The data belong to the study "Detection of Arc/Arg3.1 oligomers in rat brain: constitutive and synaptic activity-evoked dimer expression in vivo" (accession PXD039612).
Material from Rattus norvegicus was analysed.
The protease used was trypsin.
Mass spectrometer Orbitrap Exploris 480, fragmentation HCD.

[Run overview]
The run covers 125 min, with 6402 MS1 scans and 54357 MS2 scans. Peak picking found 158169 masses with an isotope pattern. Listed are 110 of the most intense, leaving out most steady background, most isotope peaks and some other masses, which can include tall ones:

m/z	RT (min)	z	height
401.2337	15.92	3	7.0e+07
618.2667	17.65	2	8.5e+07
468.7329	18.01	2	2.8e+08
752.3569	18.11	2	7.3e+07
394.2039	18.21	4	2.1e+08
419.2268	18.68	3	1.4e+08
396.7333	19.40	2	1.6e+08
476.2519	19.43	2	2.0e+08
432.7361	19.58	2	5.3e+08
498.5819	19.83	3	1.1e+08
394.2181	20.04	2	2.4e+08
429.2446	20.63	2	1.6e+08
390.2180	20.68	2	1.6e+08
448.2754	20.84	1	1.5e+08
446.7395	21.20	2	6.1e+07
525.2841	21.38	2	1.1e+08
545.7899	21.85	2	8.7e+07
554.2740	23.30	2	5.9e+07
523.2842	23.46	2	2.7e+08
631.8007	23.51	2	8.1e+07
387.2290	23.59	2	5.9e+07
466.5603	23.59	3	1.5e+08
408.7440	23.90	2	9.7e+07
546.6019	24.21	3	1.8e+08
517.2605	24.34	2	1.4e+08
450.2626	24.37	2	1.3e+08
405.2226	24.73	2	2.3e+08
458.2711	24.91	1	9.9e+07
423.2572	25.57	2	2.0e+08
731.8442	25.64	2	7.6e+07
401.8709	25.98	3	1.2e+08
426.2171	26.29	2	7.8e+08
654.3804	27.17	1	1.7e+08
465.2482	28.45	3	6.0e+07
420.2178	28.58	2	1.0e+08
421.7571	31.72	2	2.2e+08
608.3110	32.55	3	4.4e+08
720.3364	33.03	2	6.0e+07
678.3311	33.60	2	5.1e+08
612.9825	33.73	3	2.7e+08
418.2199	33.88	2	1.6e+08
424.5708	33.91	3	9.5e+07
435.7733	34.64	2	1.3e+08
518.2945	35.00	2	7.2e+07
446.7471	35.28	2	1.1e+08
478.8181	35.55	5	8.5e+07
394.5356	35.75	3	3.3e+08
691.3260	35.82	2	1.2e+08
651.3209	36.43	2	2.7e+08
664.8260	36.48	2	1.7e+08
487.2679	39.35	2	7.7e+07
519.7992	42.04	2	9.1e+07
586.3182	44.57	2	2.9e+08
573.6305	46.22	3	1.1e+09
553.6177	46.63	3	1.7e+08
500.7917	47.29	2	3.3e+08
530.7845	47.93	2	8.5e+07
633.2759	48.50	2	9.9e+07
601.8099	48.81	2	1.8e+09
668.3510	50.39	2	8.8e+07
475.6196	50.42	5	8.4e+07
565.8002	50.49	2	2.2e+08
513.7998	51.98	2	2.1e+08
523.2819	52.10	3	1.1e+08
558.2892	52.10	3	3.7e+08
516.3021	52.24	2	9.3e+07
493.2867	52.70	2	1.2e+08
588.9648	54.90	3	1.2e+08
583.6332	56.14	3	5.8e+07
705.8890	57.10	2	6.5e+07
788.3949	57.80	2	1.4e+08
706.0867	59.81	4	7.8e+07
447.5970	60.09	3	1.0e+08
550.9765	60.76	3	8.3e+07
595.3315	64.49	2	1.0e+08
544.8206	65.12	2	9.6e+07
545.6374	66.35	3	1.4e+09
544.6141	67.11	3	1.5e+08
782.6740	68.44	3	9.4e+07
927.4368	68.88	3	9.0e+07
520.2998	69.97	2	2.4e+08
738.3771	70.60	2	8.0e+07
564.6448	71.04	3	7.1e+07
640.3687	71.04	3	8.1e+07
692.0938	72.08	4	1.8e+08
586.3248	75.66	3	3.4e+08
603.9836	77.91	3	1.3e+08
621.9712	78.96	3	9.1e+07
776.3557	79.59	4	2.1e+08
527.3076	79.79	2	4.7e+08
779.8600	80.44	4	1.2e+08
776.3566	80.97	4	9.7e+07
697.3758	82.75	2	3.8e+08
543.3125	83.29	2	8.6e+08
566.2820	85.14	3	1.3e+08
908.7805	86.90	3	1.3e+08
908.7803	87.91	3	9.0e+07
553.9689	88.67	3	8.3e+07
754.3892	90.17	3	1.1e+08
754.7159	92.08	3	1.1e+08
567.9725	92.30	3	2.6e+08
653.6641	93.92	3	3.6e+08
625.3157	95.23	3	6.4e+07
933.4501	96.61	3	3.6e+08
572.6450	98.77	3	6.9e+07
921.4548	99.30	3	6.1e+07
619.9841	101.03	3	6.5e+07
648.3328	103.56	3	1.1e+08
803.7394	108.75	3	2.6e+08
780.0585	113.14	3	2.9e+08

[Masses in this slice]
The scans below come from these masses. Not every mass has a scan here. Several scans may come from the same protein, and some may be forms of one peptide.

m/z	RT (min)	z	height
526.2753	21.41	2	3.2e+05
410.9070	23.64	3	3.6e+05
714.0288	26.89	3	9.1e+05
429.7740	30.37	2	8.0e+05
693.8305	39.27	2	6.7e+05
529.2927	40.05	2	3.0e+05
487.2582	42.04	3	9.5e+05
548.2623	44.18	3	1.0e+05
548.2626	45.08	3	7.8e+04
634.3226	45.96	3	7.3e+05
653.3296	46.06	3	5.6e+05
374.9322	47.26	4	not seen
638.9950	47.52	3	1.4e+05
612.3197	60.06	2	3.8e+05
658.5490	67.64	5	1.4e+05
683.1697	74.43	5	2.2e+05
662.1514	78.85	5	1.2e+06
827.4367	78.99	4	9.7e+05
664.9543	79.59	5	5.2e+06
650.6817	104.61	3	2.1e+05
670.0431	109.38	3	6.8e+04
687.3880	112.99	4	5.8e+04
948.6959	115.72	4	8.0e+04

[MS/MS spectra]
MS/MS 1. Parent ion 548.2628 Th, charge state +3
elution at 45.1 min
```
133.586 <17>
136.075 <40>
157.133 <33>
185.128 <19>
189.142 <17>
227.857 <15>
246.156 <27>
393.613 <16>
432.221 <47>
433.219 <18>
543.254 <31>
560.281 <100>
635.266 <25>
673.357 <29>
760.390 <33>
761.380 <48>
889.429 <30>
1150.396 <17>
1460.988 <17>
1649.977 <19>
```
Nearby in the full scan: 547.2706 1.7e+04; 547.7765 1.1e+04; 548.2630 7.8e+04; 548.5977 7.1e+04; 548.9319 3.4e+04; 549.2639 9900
Fragment assignments:
mz,ion
560.281,y_5
432.221,y_4
136.075,imm. Y
760.390,y_7
157.133,a_2
543.254,y_5-17
889.429,y_8
673.357,y_6
246.156,y_2
185.128,b_2
Leading candidate: ALYSTAM(ox)ESIQGEAR (almost certain, 99%)
From: Phosphatidylinositol 4-phosphate 5-kinase type-1 alpha (Pip5k1a, D3ZSI8)

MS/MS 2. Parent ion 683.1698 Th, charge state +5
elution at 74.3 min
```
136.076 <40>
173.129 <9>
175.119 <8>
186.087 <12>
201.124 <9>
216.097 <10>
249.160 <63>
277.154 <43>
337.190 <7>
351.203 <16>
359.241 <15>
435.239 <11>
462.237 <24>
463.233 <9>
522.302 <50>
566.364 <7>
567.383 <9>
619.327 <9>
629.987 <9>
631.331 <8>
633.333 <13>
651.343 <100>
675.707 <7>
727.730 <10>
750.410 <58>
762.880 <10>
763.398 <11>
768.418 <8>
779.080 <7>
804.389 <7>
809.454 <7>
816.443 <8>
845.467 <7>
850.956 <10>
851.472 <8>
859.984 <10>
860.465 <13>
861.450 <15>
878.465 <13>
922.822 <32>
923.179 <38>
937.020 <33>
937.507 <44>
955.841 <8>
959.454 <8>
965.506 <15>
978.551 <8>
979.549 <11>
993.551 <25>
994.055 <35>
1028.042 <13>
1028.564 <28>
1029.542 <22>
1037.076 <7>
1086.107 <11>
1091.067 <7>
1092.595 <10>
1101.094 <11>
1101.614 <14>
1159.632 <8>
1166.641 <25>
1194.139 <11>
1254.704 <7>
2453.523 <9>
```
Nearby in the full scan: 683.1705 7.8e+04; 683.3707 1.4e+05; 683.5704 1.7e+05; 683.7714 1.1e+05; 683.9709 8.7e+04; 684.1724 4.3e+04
Fragment assignments:
mz,ion
651.343,y_5
249.160,a_2
750.410,y_6
522.302,y_4
277.154,b_2
136.076,imm. Y
922.822,y_25^3
1166.641,y_21^2
462.237,b_4
965.506,y_8
359.241,y_3
861.450,y_7-17
633.333,y_5-18
878.465,y_7
860.465,y_7-18
186.087,internal GQ
216.097,internal SQ
173.129,internal VT-28
201.124,internal VT
816.443,b_23^3
175.119,y_1
845.467,b_24^3
Leading candidate: YLGQPSPVTHPHLLRPGEVTPGLSQVEYALR (highly likely, 90%)
From: Xaa-Pro aminopeptidase 3 (Xpnpep3, B5DEQ3)

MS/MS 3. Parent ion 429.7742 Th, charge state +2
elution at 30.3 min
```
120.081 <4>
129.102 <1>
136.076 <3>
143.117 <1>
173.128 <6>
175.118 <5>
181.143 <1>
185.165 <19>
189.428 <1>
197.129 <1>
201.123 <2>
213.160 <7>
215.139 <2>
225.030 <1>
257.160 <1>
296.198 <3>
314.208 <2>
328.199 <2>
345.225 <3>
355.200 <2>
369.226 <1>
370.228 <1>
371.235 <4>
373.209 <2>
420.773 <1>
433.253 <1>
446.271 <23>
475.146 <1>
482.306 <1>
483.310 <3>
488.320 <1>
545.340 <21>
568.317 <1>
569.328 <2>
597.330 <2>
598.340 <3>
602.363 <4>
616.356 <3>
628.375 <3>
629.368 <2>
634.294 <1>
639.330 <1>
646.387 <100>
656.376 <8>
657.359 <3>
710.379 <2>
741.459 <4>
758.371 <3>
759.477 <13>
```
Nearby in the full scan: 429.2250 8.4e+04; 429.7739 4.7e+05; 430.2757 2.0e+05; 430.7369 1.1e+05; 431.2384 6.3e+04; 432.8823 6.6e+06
Fragment assignments:
mz,ion
646.387,y_6
446.271,y_4
545.340,y_5
185.165,a_2
759.477,y_7
213.160,b_2
173.128,internal TV-28
175.118,y_1
741.459,y_7-18
371.235,y_7-18^2
345.225,y_3
296.198,b_3-18
628.375,y_6-18
215.139,internal LT
314.208,b_3
629.368,y_6-17
201.123,internal TV
373.209,internal TVTA
328.199,y_3-17
420.773,parent-18^2
257.160,y_2-17
197.129,internal LT-18
Leading candidate: VLTVTAVR (almost certain, 99%)
From: Trifunctional purine biosynthetic protein adenosine-3 (Gart, A6JLG8)

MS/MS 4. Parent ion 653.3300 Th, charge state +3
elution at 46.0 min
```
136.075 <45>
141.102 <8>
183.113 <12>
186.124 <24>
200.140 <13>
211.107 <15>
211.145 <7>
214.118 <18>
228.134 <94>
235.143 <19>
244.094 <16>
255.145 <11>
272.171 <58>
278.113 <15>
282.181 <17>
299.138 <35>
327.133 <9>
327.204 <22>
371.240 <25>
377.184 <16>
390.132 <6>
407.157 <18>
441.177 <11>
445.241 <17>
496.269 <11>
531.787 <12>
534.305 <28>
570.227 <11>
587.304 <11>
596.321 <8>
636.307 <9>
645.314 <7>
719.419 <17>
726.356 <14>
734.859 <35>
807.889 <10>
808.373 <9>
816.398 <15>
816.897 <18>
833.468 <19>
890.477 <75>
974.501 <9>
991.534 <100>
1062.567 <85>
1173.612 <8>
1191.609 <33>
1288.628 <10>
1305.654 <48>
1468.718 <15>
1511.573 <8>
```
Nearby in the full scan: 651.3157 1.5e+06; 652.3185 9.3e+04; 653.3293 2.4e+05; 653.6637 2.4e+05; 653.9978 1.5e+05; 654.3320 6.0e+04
Fragment assignments:
mz,ion
991.534,y_8
228.134,b_2
1062.567,y_9
890.477,y_7
272.171,y_2
1305.654,y_11
136.075,imm. Y
299.138,internal YY-28
734.859,y_12^2
1191.609,y_10
534.305,y_4
371.240,y_3
186.124,y_3^2
327.204,b_3
833.468,y_6
407.157,internal YNE
214.118,internal NV
816.897,y_13^2+i
719.419,y_5
377.184,internal NVY
244.094,internal NE
211.107,b_2-17
278.113,internal YN
816.398,y_13^2
1468.718,y_12
726.356,y_12-17^2
200.140,a_2
531.787,y_9^2
441.177,internal YYN
496.269,y_8^2
587.304,y_10-18^2
255.145,y_2-17
807.889,y_13-17^2
1288.628,y_11-17
327.133,internal YY
974.501,y_8-17
636.307,b_5-17
1173.612,y_10-18
Leading candidate: INVYYNEATGNK(cam)YVPR (highly likely, 90%)
From: Tubulin beta-2B chain (Tubb2b, Q3KRE8)

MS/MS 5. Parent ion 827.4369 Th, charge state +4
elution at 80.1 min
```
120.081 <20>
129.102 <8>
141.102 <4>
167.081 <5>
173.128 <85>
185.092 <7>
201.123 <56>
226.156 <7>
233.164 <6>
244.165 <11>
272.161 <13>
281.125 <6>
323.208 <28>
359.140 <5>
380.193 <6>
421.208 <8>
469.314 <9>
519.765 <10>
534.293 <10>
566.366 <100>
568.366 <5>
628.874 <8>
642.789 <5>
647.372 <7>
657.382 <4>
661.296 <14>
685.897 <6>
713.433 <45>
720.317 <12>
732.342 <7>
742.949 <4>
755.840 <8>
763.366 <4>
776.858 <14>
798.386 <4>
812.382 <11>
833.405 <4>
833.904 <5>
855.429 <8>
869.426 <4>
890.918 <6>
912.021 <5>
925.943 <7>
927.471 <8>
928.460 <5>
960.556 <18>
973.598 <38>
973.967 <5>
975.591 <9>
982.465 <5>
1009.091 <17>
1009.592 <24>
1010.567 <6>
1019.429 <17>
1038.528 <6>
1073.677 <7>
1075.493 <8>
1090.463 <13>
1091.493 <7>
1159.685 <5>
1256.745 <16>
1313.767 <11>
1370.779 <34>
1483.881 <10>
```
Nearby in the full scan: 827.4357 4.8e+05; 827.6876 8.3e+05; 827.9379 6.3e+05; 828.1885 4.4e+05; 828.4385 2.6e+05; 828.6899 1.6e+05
Fragment assignments:
mz,ion
566.366,y_5
173.128,a_2
201.123,b_2
713.433,y_6
973.598,y_8
1370.779,y_13
323.208,internal PPK
1009.592,y_19^2+i
120.081,imm. F
960.556,y_18^2
1009.091,y_19^2
1256.745,y_11
661.296,internal PSTC(cam)SK
272.161,b_3
244.165,y_2
1313.767,y_12
1483.881,y_14
534.293,internal PPPEL
469.314,y_4
628.874,y_11^2
421.208,internal PPPE
129.102,y_1-18
647.372,internal PPPELL
226.156,y_2-18
185.092,internal PS
685.897,y_13^2
912.021,y_17^2
167.081,internal PS-18
1159.685,y_10
359.140,internal PTC(cam)
657.382,y_12^2
Leading candidate: TVAPSTC(cam)SKPTC(cam)PPPELLGGPSVFIFPPKPK (almost certain, 99%)

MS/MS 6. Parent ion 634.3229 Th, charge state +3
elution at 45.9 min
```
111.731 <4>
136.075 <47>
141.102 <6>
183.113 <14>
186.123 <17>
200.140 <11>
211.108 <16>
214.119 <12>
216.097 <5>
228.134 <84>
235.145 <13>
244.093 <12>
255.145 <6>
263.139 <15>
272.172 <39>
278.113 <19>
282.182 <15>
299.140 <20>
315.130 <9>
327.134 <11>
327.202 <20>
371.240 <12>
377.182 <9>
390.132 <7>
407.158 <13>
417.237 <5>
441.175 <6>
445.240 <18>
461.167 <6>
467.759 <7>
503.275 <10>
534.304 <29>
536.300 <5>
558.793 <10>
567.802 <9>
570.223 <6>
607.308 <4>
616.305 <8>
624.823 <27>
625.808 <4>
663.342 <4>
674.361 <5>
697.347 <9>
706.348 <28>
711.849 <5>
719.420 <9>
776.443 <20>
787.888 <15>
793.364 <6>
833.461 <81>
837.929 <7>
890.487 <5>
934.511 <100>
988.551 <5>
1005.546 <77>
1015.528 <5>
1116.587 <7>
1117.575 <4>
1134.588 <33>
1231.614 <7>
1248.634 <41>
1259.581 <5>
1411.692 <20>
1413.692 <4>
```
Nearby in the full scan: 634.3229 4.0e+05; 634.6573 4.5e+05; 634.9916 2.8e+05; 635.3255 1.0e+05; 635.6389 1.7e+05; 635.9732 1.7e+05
Compared with scan 4, the neutral mass is about 57.02 Da lighter. Recurring here: that scan's b_2, b_3, y_2, y_3, y_3^2 and y_4. Shifted by that mass, divided by the ion's charge: scan 4's y_6 to 776.443, y_7 to 833.461, y_8 to 934.511, y_8^2 to 467.759, y_9 to 1005.546.
Fragment assignments:
mz,ion
934.511,y_8
228.134,b_2
833.461,y_7
1005.546,y_9
136.075,imm. Y
1248.634,y_11
272.172,y_2
1134.588,y_10
534.304,y_4
706.348,y_12^2
624.823,y_11^2
299.140,internal YY-28
327.202,b_3
776.443,y_6
1411.692,y_12
278.113,internal YN
186.123,y_3^2
211.108,b_2-17
263.139,internal VY
787.888,y_13^2
407.158,internal YNE
235.145,internal VY-28
244.093,internal NE
371.240,y_3
214.119,internal NV
200.140,a_2
327.134,internal YY
503.275,y_9^2
558.793,y_10-18^2
377.182,internal NVY
697.347,y_12-18^2
315.130,internal NEA
567.802,y_10^2
616.305,y_11-17^2
467.759,y_8^2
1231.614,y_11-17
1116.587,y_10-18
441.175,internal YYN
570.223,internal YYNE
255.145,y_2-17
417.237,y_7^2
216.097,internal NE-28
1117.575,y_10-17
Leading candidate: INVYYNEATGNKYVPR (almost certain, 99%)
From: Tubulin beta-2B chain (Tubb2b, Q3KRE8)

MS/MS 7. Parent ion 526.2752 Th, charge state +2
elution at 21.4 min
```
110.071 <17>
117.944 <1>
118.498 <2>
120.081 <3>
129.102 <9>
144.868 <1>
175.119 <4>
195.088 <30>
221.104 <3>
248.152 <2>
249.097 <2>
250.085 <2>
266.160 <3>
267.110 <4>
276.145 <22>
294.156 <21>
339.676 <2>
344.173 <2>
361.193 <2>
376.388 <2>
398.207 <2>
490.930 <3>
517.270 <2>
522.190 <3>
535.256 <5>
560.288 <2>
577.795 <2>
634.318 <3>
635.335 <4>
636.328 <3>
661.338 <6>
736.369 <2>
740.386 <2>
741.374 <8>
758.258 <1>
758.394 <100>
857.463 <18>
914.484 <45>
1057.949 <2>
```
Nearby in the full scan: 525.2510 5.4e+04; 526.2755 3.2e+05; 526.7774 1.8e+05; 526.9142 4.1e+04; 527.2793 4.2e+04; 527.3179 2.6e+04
Fragment assignments:
mz,ion
758.394,y_6
914.484,y_8
195.088,b_2
276.145,b_3-18
294.156,b_3
857.463,y_7
110.071,imm. H
741.374,y_6-17
661.338,y_5
175.119,y_1
266.160,a_3
517.270,parent-18^2
344.173,y_2-17
560.288,y_4
740.386,y_6-18
Leading candidate: HGVPTAQWR (almost certain, 99%)
From: Trifunctional purine biosynthetic protein adenosine-3 (Gart, A6JLG8)

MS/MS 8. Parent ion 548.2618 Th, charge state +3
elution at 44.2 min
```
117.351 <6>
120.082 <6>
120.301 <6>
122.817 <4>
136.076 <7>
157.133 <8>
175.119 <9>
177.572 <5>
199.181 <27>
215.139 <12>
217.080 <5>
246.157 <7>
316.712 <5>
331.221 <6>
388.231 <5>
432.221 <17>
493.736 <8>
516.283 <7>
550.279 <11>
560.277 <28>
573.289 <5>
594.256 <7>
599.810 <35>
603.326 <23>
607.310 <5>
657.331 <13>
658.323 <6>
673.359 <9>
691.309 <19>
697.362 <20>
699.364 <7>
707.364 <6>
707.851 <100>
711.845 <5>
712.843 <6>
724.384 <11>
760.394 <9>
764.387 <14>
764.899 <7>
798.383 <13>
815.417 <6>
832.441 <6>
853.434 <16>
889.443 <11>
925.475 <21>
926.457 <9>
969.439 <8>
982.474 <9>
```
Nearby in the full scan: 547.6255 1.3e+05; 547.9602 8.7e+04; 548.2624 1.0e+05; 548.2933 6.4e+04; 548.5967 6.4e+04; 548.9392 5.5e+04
The same precursor as scan 1. Recurring here: that scan's y_2, y_4, y_5, y_6, y_7 and y_8.
Fragment assignments:
mz,ion
560.277,y_5
432.221,y_4
889.443,y_8
673.359,y_6
760.394,y_7
175.119,y_1
157.133,a_2
136.076,imm. Y
246.157,y_2
607.310,b_6
Leading candidate: ALYSTAM(ox)ESIQGEAR (almost certain, 99%)
From: Phosphatidylinositol 4-phosphate 5-kinase type-1 alpha (Pip5k1a, D3ZSI8)

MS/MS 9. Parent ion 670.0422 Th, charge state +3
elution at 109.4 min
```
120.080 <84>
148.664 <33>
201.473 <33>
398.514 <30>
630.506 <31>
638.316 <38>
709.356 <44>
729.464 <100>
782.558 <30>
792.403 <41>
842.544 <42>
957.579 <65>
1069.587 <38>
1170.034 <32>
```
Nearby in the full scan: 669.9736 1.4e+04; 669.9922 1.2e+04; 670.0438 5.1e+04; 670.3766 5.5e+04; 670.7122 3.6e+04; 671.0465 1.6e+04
Fragment assignments:
mz,ion
729.464,y_6
957.579,y_8
709.356,b_7
842.544,y_7
792.403,b_8-18
638.316,b_6
Leading candidate: PSPVEQATLQDLSQLIIR (highly likely, 90%)
From: Fas-activated serine/threonine kinase (Fastk, A0A8I6AQA7)

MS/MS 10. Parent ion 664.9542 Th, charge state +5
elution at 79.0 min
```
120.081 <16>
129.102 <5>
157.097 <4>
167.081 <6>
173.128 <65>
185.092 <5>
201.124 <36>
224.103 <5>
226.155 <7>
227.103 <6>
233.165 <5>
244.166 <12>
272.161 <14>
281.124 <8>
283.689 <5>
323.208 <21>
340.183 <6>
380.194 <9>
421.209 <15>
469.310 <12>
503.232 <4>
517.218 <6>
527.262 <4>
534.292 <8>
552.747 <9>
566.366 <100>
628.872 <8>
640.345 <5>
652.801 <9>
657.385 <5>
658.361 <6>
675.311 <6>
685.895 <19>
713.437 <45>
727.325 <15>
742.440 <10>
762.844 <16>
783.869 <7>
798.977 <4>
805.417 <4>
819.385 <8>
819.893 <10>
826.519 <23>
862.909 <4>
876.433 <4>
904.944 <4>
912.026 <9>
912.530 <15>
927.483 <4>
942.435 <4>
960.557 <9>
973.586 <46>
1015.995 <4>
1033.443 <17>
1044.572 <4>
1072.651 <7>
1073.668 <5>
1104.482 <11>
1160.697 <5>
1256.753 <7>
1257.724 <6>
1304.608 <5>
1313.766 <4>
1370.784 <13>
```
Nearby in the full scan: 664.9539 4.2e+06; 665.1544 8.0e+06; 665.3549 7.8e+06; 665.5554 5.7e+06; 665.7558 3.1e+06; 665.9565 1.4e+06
Compared with scan 5, this peptide measures about 14.02 Da heavier. Shared peaks include that scan's y_11, y_11^2, y_12, y_12^2, y_13, y_13^2, y_17^2 and y_18^2.
Fragment assignments:
mz,ion
566.366,y_5
173.128,a_2
973.586,y_8
713.437,y_6
201.124,b_2
826.519,y_7
323.208,internal PPK
685.895,y_13^2
120.081,imm. F
421.209,internal PPPE
912.530,y_17^2+i
272.161,b_3
1370.784,y_13
469.310,y_4
244.166,y_2
742.440,y_14^2
652.801,b_12^2
912.026,y_17^2
960.557,y_18^2
534.292,internal PPPEL
628.872,y_11^2
226.155,y_2-18
1256.753,y_11
1072.651,y_9
227.103,internal PE
167.081,internal PS-18
675.311,internal PSTC(cam)SK(me)
185.092,internal PS
283.689,y_5^2
657.385,y_12^2
1304.608,b_12
129.102,y_1-18
1313.766,y_12
798.977,y_15^2
862.909,b_16^2
157.097,internal PS-28
Leading candidate: TVAPSTC(cam)SK(me)PTC(cam)PPPELLGGPSVFIFPPKPK (more likely than not, 80%)

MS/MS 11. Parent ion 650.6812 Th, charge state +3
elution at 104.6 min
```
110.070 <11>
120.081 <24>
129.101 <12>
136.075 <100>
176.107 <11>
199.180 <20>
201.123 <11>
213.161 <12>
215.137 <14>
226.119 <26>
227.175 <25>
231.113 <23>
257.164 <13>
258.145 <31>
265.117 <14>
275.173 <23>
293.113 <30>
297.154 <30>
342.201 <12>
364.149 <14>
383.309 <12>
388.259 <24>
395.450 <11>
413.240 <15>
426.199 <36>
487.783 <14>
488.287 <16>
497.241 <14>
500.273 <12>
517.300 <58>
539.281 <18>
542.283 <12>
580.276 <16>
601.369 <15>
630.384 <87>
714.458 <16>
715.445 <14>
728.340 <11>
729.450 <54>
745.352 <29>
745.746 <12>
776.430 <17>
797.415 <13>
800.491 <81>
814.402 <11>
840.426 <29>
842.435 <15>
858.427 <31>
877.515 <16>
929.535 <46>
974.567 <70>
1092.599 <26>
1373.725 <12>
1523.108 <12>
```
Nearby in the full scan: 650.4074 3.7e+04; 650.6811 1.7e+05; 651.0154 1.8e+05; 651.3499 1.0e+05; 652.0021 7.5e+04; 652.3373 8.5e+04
Fragment assignments:
mz,ion
136.075,imm. Y
630.384,y_5
800.491,y_7
517.300,y_4
729.450,y_6
929.535,y_8
426.199,internal PQAE
258.145,y_2-17
293.113,internal YE
840.426,b_8-18
745.352,b_7
1092.599,y_9
226.119,internal PQ
388.259,y_3
120.081,imm. F
275.173,y_2
231.113,b_2-18
539.281,internal PQAEL
413.240,internal EAVL
364.149,internal YEA
265.117,internal YE-28
257.164,y_2-18
129.101,y_1-18
500.273,y_4-17
213.161,internal VL
Leading candidate: FTAPQAELYEAVLEIQK (almost certain, 99%)
From: Xaa-Pro aminopeptidase 3 (Xpnpep3, B5DEQ3)

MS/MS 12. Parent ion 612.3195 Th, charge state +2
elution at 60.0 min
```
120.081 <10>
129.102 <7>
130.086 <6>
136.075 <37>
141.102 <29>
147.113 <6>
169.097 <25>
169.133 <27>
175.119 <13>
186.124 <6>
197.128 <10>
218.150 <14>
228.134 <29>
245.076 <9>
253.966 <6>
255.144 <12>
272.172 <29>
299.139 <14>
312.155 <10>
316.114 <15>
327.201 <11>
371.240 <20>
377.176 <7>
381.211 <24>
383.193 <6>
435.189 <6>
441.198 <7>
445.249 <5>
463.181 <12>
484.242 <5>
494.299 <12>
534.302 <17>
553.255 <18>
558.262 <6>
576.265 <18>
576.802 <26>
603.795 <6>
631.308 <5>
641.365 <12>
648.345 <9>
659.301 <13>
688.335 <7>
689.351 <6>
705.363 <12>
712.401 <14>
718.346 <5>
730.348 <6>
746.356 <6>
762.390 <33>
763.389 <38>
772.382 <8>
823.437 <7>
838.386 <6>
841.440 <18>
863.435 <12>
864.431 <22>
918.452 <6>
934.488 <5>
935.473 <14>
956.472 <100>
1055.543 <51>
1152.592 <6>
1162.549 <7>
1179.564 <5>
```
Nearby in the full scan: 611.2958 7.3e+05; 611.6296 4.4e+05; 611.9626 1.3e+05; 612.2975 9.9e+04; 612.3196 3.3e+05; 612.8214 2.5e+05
Fragment assignments:
mz,ion
956.472,y_8
1055.543,y_9
136.075,imm. Y
141.102,a_2
169.133,internal PV-28
576.802,y_10^2
169.097,b_2
381.211,y_3
841.440,y_7
316.114,internal DEA
218.150,y_2
712.401,y_6
659.301,internal PVDEAF
463.181,internal DEAF
494.299,y_4
641.365,y_5
197.128,internal PV
120.081,imm. F
312.155,internal PVD
245.076,internal DE
129.102,y_1-18
823.437,y_7-18
441.198,internal PVDE
147.113,y_1
730.348,b_7
383.193,b_4
130.086,y_1-17
1152.592,y_10
Leading candidate: APVDEAFLYAK (almost certain, 99%)
From: Xaa-Pro aminopeptidase 3 (Xpnpep3, B5DEQ3)

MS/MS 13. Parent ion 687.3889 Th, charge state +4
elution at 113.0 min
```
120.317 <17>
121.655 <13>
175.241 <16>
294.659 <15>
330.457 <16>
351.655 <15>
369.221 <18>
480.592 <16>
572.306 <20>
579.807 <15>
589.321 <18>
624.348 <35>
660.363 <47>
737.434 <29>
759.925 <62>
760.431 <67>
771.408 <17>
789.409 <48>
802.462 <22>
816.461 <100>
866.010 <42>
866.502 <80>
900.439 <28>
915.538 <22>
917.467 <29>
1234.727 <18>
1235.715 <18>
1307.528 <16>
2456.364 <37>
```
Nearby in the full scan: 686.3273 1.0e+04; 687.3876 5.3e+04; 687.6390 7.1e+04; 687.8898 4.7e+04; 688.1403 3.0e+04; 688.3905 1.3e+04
Fragment assignments:
mz,ion
816.461,b_14^2
760.431,b_13^2+i
759.925,b_13^2
789.409,y_7
660.363,y_6
866.010,b_15^2
624.348,b_5
917.467,y_8
737.434,b_6
900.439,y_8-17
915.538,b_16^2
572.306,y_5-17
369.221,b_6^2
1234.727,b_11
589.321,y_5
771.408,y_7-18
Leading candidate: LREPQLLEAIAHFLVVQEAQLNSK (highly likely, 90%)
From: Fas-activated serine/threonine kinase (Fastk, A0A8I6AQA7)

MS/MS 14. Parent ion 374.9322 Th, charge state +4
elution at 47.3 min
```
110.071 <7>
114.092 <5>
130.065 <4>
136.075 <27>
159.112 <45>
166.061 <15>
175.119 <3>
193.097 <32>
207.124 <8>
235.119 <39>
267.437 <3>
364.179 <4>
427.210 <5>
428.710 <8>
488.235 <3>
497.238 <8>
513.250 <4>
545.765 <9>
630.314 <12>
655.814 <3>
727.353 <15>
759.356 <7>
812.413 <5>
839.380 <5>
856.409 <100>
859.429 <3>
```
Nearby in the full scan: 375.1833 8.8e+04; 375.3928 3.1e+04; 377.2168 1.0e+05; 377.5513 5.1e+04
Fragment assignments: none made
Leading candidate: no confident match

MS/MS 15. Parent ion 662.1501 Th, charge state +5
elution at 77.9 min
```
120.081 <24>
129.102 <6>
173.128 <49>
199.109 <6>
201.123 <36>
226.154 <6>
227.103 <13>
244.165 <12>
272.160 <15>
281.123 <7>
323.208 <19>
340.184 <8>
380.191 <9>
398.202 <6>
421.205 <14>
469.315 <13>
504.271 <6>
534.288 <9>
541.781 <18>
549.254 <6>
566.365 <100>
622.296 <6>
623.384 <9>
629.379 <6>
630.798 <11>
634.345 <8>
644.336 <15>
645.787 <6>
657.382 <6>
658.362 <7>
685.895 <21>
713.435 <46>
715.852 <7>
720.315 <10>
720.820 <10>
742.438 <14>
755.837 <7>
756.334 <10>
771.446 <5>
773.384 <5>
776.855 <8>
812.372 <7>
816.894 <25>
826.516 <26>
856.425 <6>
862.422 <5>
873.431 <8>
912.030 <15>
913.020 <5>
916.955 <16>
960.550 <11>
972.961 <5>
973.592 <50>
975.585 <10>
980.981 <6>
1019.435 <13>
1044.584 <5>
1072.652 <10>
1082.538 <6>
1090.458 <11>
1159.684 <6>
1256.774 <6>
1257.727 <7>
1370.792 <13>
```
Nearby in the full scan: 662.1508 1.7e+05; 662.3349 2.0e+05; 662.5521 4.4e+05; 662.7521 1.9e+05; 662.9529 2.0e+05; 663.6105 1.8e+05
Same neutral mass as scan 5, at another charge, but 2 min earlier. The peaks in common include that scan's y_6, y_8, y_10, y_12^2, y_13, y_13^2, y_17^2 and y_18^2.
Fragment assignments:
mz,ion
566.365,y_5
973.592,y_8
173.128,a_2
713.435,y_6
201.123,b_2
826.516,y_7
120.081,imm. F
685.895,y_13^2
323.208,internal PPK
912.030,y_17^2
272.160,b_3
421.205,internal PPPE
742.438,y_14^2
469.315,y_4
1370.792,y_13
227.103,internal PE
244.165,y_2
960.550,y_18^2
1072.652,y_9
534.288,internal PPPEL
340.184,internal PEL
199.109,internal PT
226.154,y_2-18
1159.684,y_10
645.787,b_12^2
129.102,y_1-18
657.382,y_12^2
Leading candidate: TVAPSTC(cam)SKPTC(cam)PPPELLGGPSVFIFPPKPK (almost certain, 99%)

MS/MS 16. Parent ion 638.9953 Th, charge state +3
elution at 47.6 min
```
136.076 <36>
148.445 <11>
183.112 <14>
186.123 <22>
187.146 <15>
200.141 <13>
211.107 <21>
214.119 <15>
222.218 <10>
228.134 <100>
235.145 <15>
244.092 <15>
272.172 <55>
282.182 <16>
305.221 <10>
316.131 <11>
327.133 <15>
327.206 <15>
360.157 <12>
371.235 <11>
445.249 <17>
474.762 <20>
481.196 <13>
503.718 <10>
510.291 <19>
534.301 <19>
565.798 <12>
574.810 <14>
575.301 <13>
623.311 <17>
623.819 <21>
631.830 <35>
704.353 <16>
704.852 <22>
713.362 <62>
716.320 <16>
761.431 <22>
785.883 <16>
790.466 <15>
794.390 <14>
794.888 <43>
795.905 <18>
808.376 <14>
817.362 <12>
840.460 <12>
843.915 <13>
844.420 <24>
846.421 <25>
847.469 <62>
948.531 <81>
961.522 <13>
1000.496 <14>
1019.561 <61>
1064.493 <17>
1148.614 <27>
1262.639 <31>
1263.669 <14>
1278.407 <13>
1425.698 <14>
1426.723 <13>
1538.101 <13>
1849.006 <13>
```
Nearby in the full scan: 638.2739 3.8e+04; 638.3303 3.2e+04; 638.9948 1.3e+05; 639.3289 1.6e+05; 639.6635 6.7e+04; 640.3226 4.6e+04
Compared with scan 6, this peptide measures about 14.02 Da heavier. The peaks in common include that scan's b_2, b_3, y_2, y_3, y_3^2 and y_4. Shifted by that mass, divided by the ion's charge: scan 6's y_6 to 790.466, y_7 to 847.469, y_8 to 948.531, y_8^2 to 474.762, y_9 to 1019.561.
Fragment assignments:
mz,ion
228.134,b_2
948.531,y_8
847.469,y_7
713.362,y_12^2
1019.561,y_9
272.172,y_2
794.888,y_13^2
136.076,imm. Y
631.830,y_11^2
1262.639,y_11
1148.614,y_10
844.420,y_14^2
704.852,y_12-17^2
186.123,y_3^2
211.107,b_2-17
474.762,y_8^2
510.291,y_9^2
534.301,y_4
623.311,y_11-17^2
704.353,y_12-18^2
785.883,y_13-18^2
244.092,internal NE
790.466,y_6
327.133,internal YY
327.206,b_3
214.119,internal NV
574.810,y_10^2
1425.698,y_12
200.141,a_2
565.798,y_10-18^2
371.235,y_3
Leading candidate: INVYYNEATGNK(me)YVPR (highly likely, 85%)
From: Tubulin beta-2B chain (Tubb2b, Q3KRE8)

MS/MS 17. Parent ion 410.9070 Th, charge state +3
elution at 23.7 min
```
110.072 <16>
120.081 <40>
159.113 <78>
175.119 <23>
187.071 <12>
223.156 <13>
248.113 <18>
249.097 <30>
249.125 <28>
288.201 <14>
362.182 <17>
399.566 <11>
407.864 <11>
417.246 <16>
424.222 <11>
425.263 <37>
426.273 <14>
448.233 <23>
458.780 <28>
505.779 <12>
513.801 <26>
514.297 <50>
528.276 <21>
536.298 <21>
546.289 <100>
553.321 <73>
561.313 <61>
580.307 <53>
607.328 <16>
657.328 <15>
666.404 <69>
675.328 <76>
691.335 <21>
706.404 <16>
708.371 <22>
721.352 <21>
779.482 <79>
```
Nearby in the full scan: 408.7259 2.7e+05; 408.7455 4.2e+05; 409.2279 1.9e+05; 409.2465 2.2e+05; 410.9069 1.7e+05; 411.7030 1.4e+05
Fragment assignments:
mz,ion
779.482,y_6
159.113,a_2
553.321,y_4
666.404,y_5
514.297,y_8-17^2
425.263,y_3
458.780,y_7^2
175.119,y_1
536.298,y_4-17
110.072,imm. H
288.201,y_2
Leading candidate: SVQHLIQHLR (almost certain, 99%)
From: Xaa-Pro aminopeptidase 3 (Xpnpep3, B5DEQ3)

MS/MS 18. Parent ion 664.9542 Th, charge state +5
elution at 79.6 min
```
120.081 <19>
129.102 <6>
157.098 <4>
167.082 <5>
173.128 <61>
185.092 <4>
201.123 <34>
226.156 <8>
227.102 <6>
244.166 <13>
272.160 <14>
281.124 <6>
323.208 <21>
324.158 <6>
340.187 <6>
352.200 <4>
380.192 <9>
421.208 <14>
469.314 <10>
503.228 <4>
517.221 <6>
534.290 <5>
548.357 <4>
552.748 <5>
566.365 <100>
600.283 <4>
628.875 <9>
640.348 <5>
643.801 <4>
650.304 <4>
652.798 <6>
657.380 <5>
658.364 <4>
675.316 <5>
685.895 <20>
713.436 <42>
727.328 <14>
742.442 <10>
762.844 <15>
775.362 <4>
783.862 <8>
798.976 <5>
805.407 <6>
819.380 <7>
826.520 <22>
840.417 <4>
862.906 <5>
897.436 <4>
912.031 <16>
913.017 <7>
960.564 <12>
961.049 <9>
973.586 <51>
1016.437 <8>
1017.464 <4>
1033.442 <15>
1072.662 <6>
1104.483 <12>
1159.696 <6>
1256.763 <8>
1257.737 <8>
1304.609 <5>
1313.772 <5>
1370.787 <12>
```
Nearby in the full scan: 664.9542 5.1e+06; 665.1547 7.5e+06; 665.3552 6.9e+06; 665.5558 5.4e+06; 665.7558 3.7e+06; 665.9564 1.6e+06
Compared with scan 5, the neutral mass is about 14.02 Da heavier. Recurring here: scan 5's y_11, y_11^2, y_12, y_12^2, y_13, y_13^2, y_17^2 and y_18^2.
Fragment assignments:
mz,ion
566.365,y_5
173.128,a_2
973.586,y_8
713.436,y_6
201.123,b_2
826.520,y_7
323.208,internal PPK
685.895,y_13^2
120.081,imm. F
912.031,y_17^2
272.160,b_3
421.208,internal PPPE
244.166,y_2
960.564,y_18^2
1370.787,y_13
742.442,y_14^2
469.314,y_4
628.875,y_11^2
1256.763,y_11
226.156,y_2-18
652.798,b_12^2
129.102,y_1-18
1072.662,y_9
340.187,internal PEL
1159.696,y_10
324.158,internal PPE
227.102,internal PE
1304.609,b_12
862.906,b_16^2
798.976,y_15^2
675.316,internal PSTC(cam)SK(me)
1313.772,y_12
534.290,internal PPPEL
657.380,y_12^2
167.082,internal PS-18
643.801,b_12-18^2
157.098,internal PS-28
185.092,internal PS
Leading candidate: TVAPSTC(cam)SK(me)PTC(cam)PPPELLGGPSVFIFPPKPK (more likely than not, 80%)

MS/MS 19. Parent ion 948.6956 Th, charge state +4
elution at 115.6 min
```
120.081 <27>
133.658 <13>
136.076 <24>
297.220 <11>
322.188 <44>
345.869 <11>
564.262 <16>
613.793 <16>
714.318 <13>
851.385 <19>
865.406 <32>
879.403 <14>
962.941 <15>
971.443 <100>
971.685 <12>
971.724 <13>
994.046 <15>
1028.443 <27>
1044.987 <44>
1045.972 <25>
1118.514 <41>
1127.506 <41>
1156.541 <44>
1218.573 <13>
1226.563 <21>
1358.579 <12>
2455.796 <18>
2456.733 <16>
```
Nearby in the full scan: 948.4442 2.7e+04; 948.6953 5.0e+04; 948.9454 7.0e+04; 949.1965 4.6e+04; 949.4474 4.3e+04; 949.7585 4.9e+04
Fragment assignments:
mz,ion
971.443,y_17^2
1044.987,y_18^2
322.188,y_2
1156.541,y_9
1118.514,y_19^2
1127.506,b_9
1028.443,b_8
120.081,imm. F
136.076,imm. Y
1226.563,b_10
851.385,y_6
962.941,y_17-17^2
879.403,y_15^2
1218.573,y_21^2
714.318,y_5
Leading candidate: DVLM(ox)QDFYVVESIFFPSEGSNLTPAHHYNDFR as its M+1 isotope (highly likely, 90%)
From: Phosphatidylinositol 4-phosphate 5-kinase type-1 alpha (Pip5k1a, D3ZSI8)

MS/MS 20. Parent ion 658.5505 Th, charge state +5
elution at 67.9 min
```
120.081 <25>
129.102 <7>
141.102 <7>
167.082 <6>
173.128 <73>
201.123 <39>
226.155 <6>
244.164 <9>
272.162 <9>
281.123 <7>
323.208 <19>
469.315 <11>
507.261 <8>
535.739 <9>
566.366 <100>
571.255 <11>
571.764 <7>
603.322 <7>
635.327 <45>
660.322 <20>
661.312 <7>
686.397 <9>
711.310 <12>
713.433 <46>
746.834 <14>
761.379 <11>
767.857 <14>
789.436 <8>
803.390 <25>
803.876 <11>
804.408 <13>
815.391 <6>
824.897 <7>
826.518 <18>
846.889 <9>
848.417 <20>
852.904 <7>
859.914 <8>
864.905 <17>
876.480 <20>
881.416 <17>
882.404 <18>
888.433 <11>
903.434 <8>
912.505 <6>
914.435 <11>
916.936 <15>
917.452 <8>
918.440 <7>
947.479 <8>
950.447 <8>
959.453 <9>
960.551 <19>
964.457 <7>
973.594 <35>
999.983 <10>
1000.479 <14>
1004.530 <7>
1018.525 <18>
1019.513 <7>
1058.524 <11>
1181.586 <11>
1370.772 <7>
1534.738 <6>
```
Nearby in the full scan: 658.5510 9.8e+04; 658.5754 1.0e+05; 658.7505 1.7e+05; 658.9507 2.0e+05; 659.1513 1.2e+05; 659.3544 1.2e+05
Fragment assignments:
mz,ion
566.366,y_5
173.128,a_2
713.433,y_6
201.123,b_2
973.594,y_8
120.081,imm. F
323.208,internal PPK
960.551,y_18^2
826.518,y_7
914.435,b_9
469.315,y_4
846.889,b_16^2
244.164,y_2
272.162,b_3
903.434,b_17^2
1370.772,y_13
129.102,y_1-18
226.155,y_2-18
Leading candidate: TVAPST(-h2o)C(cam)SKPTC(cam)PPPELLGGPSVFIFPPKPK (less likely, 10%); or TVAPSTC(cam)SKPT(-h2o)C(cam)PPPELLGGPSVFIFPPKPK (less likely, 10%); or TVAPSTC(cam)S(-h2o)KPTC(cam)PPPELLGGPSVFIFPPKPK (less likely, 10%); or TVAPS(-h2o)TC(cam)SKPTC(cam)PPPELLGGPSVFIFPPKPK (less likely, 10%)
Too few site-determining ions to place the modification firmly.

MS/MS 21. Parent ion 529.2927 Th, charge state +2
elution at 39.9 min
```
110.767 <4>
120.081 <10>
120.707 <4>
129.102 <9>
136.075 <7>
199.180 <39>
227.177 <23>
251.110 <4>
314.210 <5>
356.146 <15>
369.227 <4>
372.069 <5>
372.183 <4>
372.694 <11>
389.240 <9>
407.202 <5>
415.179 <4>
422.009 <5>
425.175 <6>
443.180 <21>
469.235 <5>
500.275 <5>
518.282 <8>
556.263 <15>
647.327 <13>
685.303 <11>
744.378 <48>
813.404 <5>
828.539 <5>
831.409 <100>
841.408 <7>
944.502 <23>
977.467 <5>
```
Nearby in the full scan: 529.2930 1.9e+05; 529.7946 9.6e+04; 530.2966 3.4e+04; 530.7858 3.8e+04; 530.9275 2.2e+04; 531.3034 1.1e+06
Fragment assignments:
mz,ion
831.409,y_7
744.378,y_6
199.180,a_2
944.502,y_8
227.177,b_2
443.180,internal SPEE
356.146,internal PEE
647.327,y_5
372.694,y_6^2
389.240,y_3
129.102,y_1-18
518.282,y_4
314.210,b_3
813.404,y_7-18
407.202,y_7-18^2
500.275,y_4-18
Leading candidate: ILSPEEIEK (almost certain, 99%)
From: Proteasome subunit alpha type-7 (Psma7, P48004)

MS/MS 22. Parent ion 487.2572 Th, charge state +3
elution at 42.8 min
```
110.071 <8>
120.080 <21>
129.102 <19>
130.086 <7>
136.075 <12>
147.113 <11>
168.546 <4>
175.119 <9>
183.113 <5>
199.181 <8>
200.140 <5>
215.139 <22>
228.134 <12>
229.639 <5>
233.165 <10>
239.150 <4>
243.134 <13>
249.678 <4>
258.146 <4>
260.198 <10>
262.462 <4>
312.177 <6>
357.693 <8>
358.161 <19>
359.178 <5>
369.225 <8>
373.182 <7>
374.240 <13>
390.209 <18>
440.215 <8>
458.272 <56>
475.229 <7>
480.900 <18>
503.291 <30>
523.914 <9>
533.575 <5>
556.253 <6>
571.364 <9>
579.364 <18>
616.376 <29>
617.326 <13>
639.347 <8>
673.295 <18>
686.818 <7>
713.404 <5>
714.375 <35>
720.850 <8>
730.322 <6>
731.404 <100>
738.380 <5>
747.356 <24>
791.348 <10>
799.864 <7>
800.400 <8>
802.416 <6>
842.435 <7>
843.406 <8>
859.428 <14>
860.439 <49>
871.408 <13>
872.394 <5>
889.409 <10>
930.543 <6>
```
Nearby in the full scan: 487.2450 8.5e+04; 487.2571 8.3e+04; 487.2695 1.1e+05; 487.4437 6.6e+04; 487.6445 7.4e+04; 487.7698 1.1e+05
Fragment assignments: none made
Leading candidate: no reliable match

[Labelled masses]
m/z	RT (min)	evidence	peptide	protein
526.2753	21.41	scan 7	HGVPTAQWR	Gart
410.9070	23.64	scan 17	SVQHLIQHLR	Xpnpep3
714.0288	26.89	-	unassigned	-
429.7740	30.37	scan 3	VLTVTAVR	Gart
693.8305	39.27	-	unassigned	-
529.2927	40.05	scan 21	ILSPEEIEK	Psma7
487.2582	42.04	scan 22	unassigned	-
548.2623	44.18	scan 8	ALYSTAM(ox)ESIQGEAR	Pip5k1a
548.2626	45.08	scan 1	ALYSTAM(ox)ESIQGEAR	Pip5k1a
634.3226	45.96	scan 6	INVYYNEATGNKYVPR	Tubb2b
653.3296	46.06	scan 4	INVYYNEATGNK(cam)YVPR	Tubb2b
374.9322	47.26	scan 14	unassigned	-
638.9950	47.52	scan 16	INVYYNEATGNK(me)YVPR	Tubb2b
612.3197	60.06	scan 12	APVDEAFLYAK	Xpnpep3
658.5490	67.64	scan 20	TVAPST(-h2o)C(cam)SKPTC(cam)PPPELLGGPSVFIFPPKPK (only a guess)	-
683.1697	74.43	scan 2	YLGQPSPVTHPHLLRPGEVTPGLSQVEYALR	Xpnpep3
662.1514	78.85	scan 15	TVAPSTC(cam)SKPTC(cam)PPPELLGGPSVFIFPPKPK	-
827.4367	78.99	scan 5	TVAPSTC(cam)SKPTC(cam)PPPELLGGPSVFIFPPKPK	-
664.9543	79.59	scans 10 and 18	TVAPSTC(cam)SK(me)PTC(cam)PPPELLGGPSVFIFPPKPK (uncertain)	-
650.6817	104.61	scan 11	FTAPQAELYEAVLEIQK	Xpnpep3
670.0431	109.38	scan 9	PSPVEQATLQDLSQLIIR	Fastk
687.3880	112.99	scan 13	LREPQLLEAIAHFLVVQEAQLNSK	Fastk
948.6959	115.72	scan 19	DVLM(ox)QDFYVVESIFFPSEGSNLTPAHHYNDFR as its M+1 isotope	Pip5k1a

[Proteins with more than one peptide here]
- Scans 1, 8 and 19: 2 peptides of Phosphatidylinositol 4-phosphate 5-kinase type-1 alpha (Pip5k1a, D3ZSI8). These scans cover residues 91-122 and 342-356 of its 546 residues.
- Scans 2, 11, 12 and 17: 4 peptides of Xaa-Pro aminopeptidase 3 (Xpnpep3, B5DEQ3). These scans cover residues 45-75, 235-244, 275-285 and 353-369 of its 506 residues.
- Scans 3 and 7: 2 peptides of Trifunctional purine biosynthetic protein adenosine-3 (Gart, A6JLG8). These scans cover residues 117-125 and 386-393 of its 1010 residues.
- Scans 9 and 13: 2 peptides of Fas-activated serine/threonine kinase (Fastk, A0A8I6AQA7). These scans cover residues 93-110 and 214-237 of its 565 residues.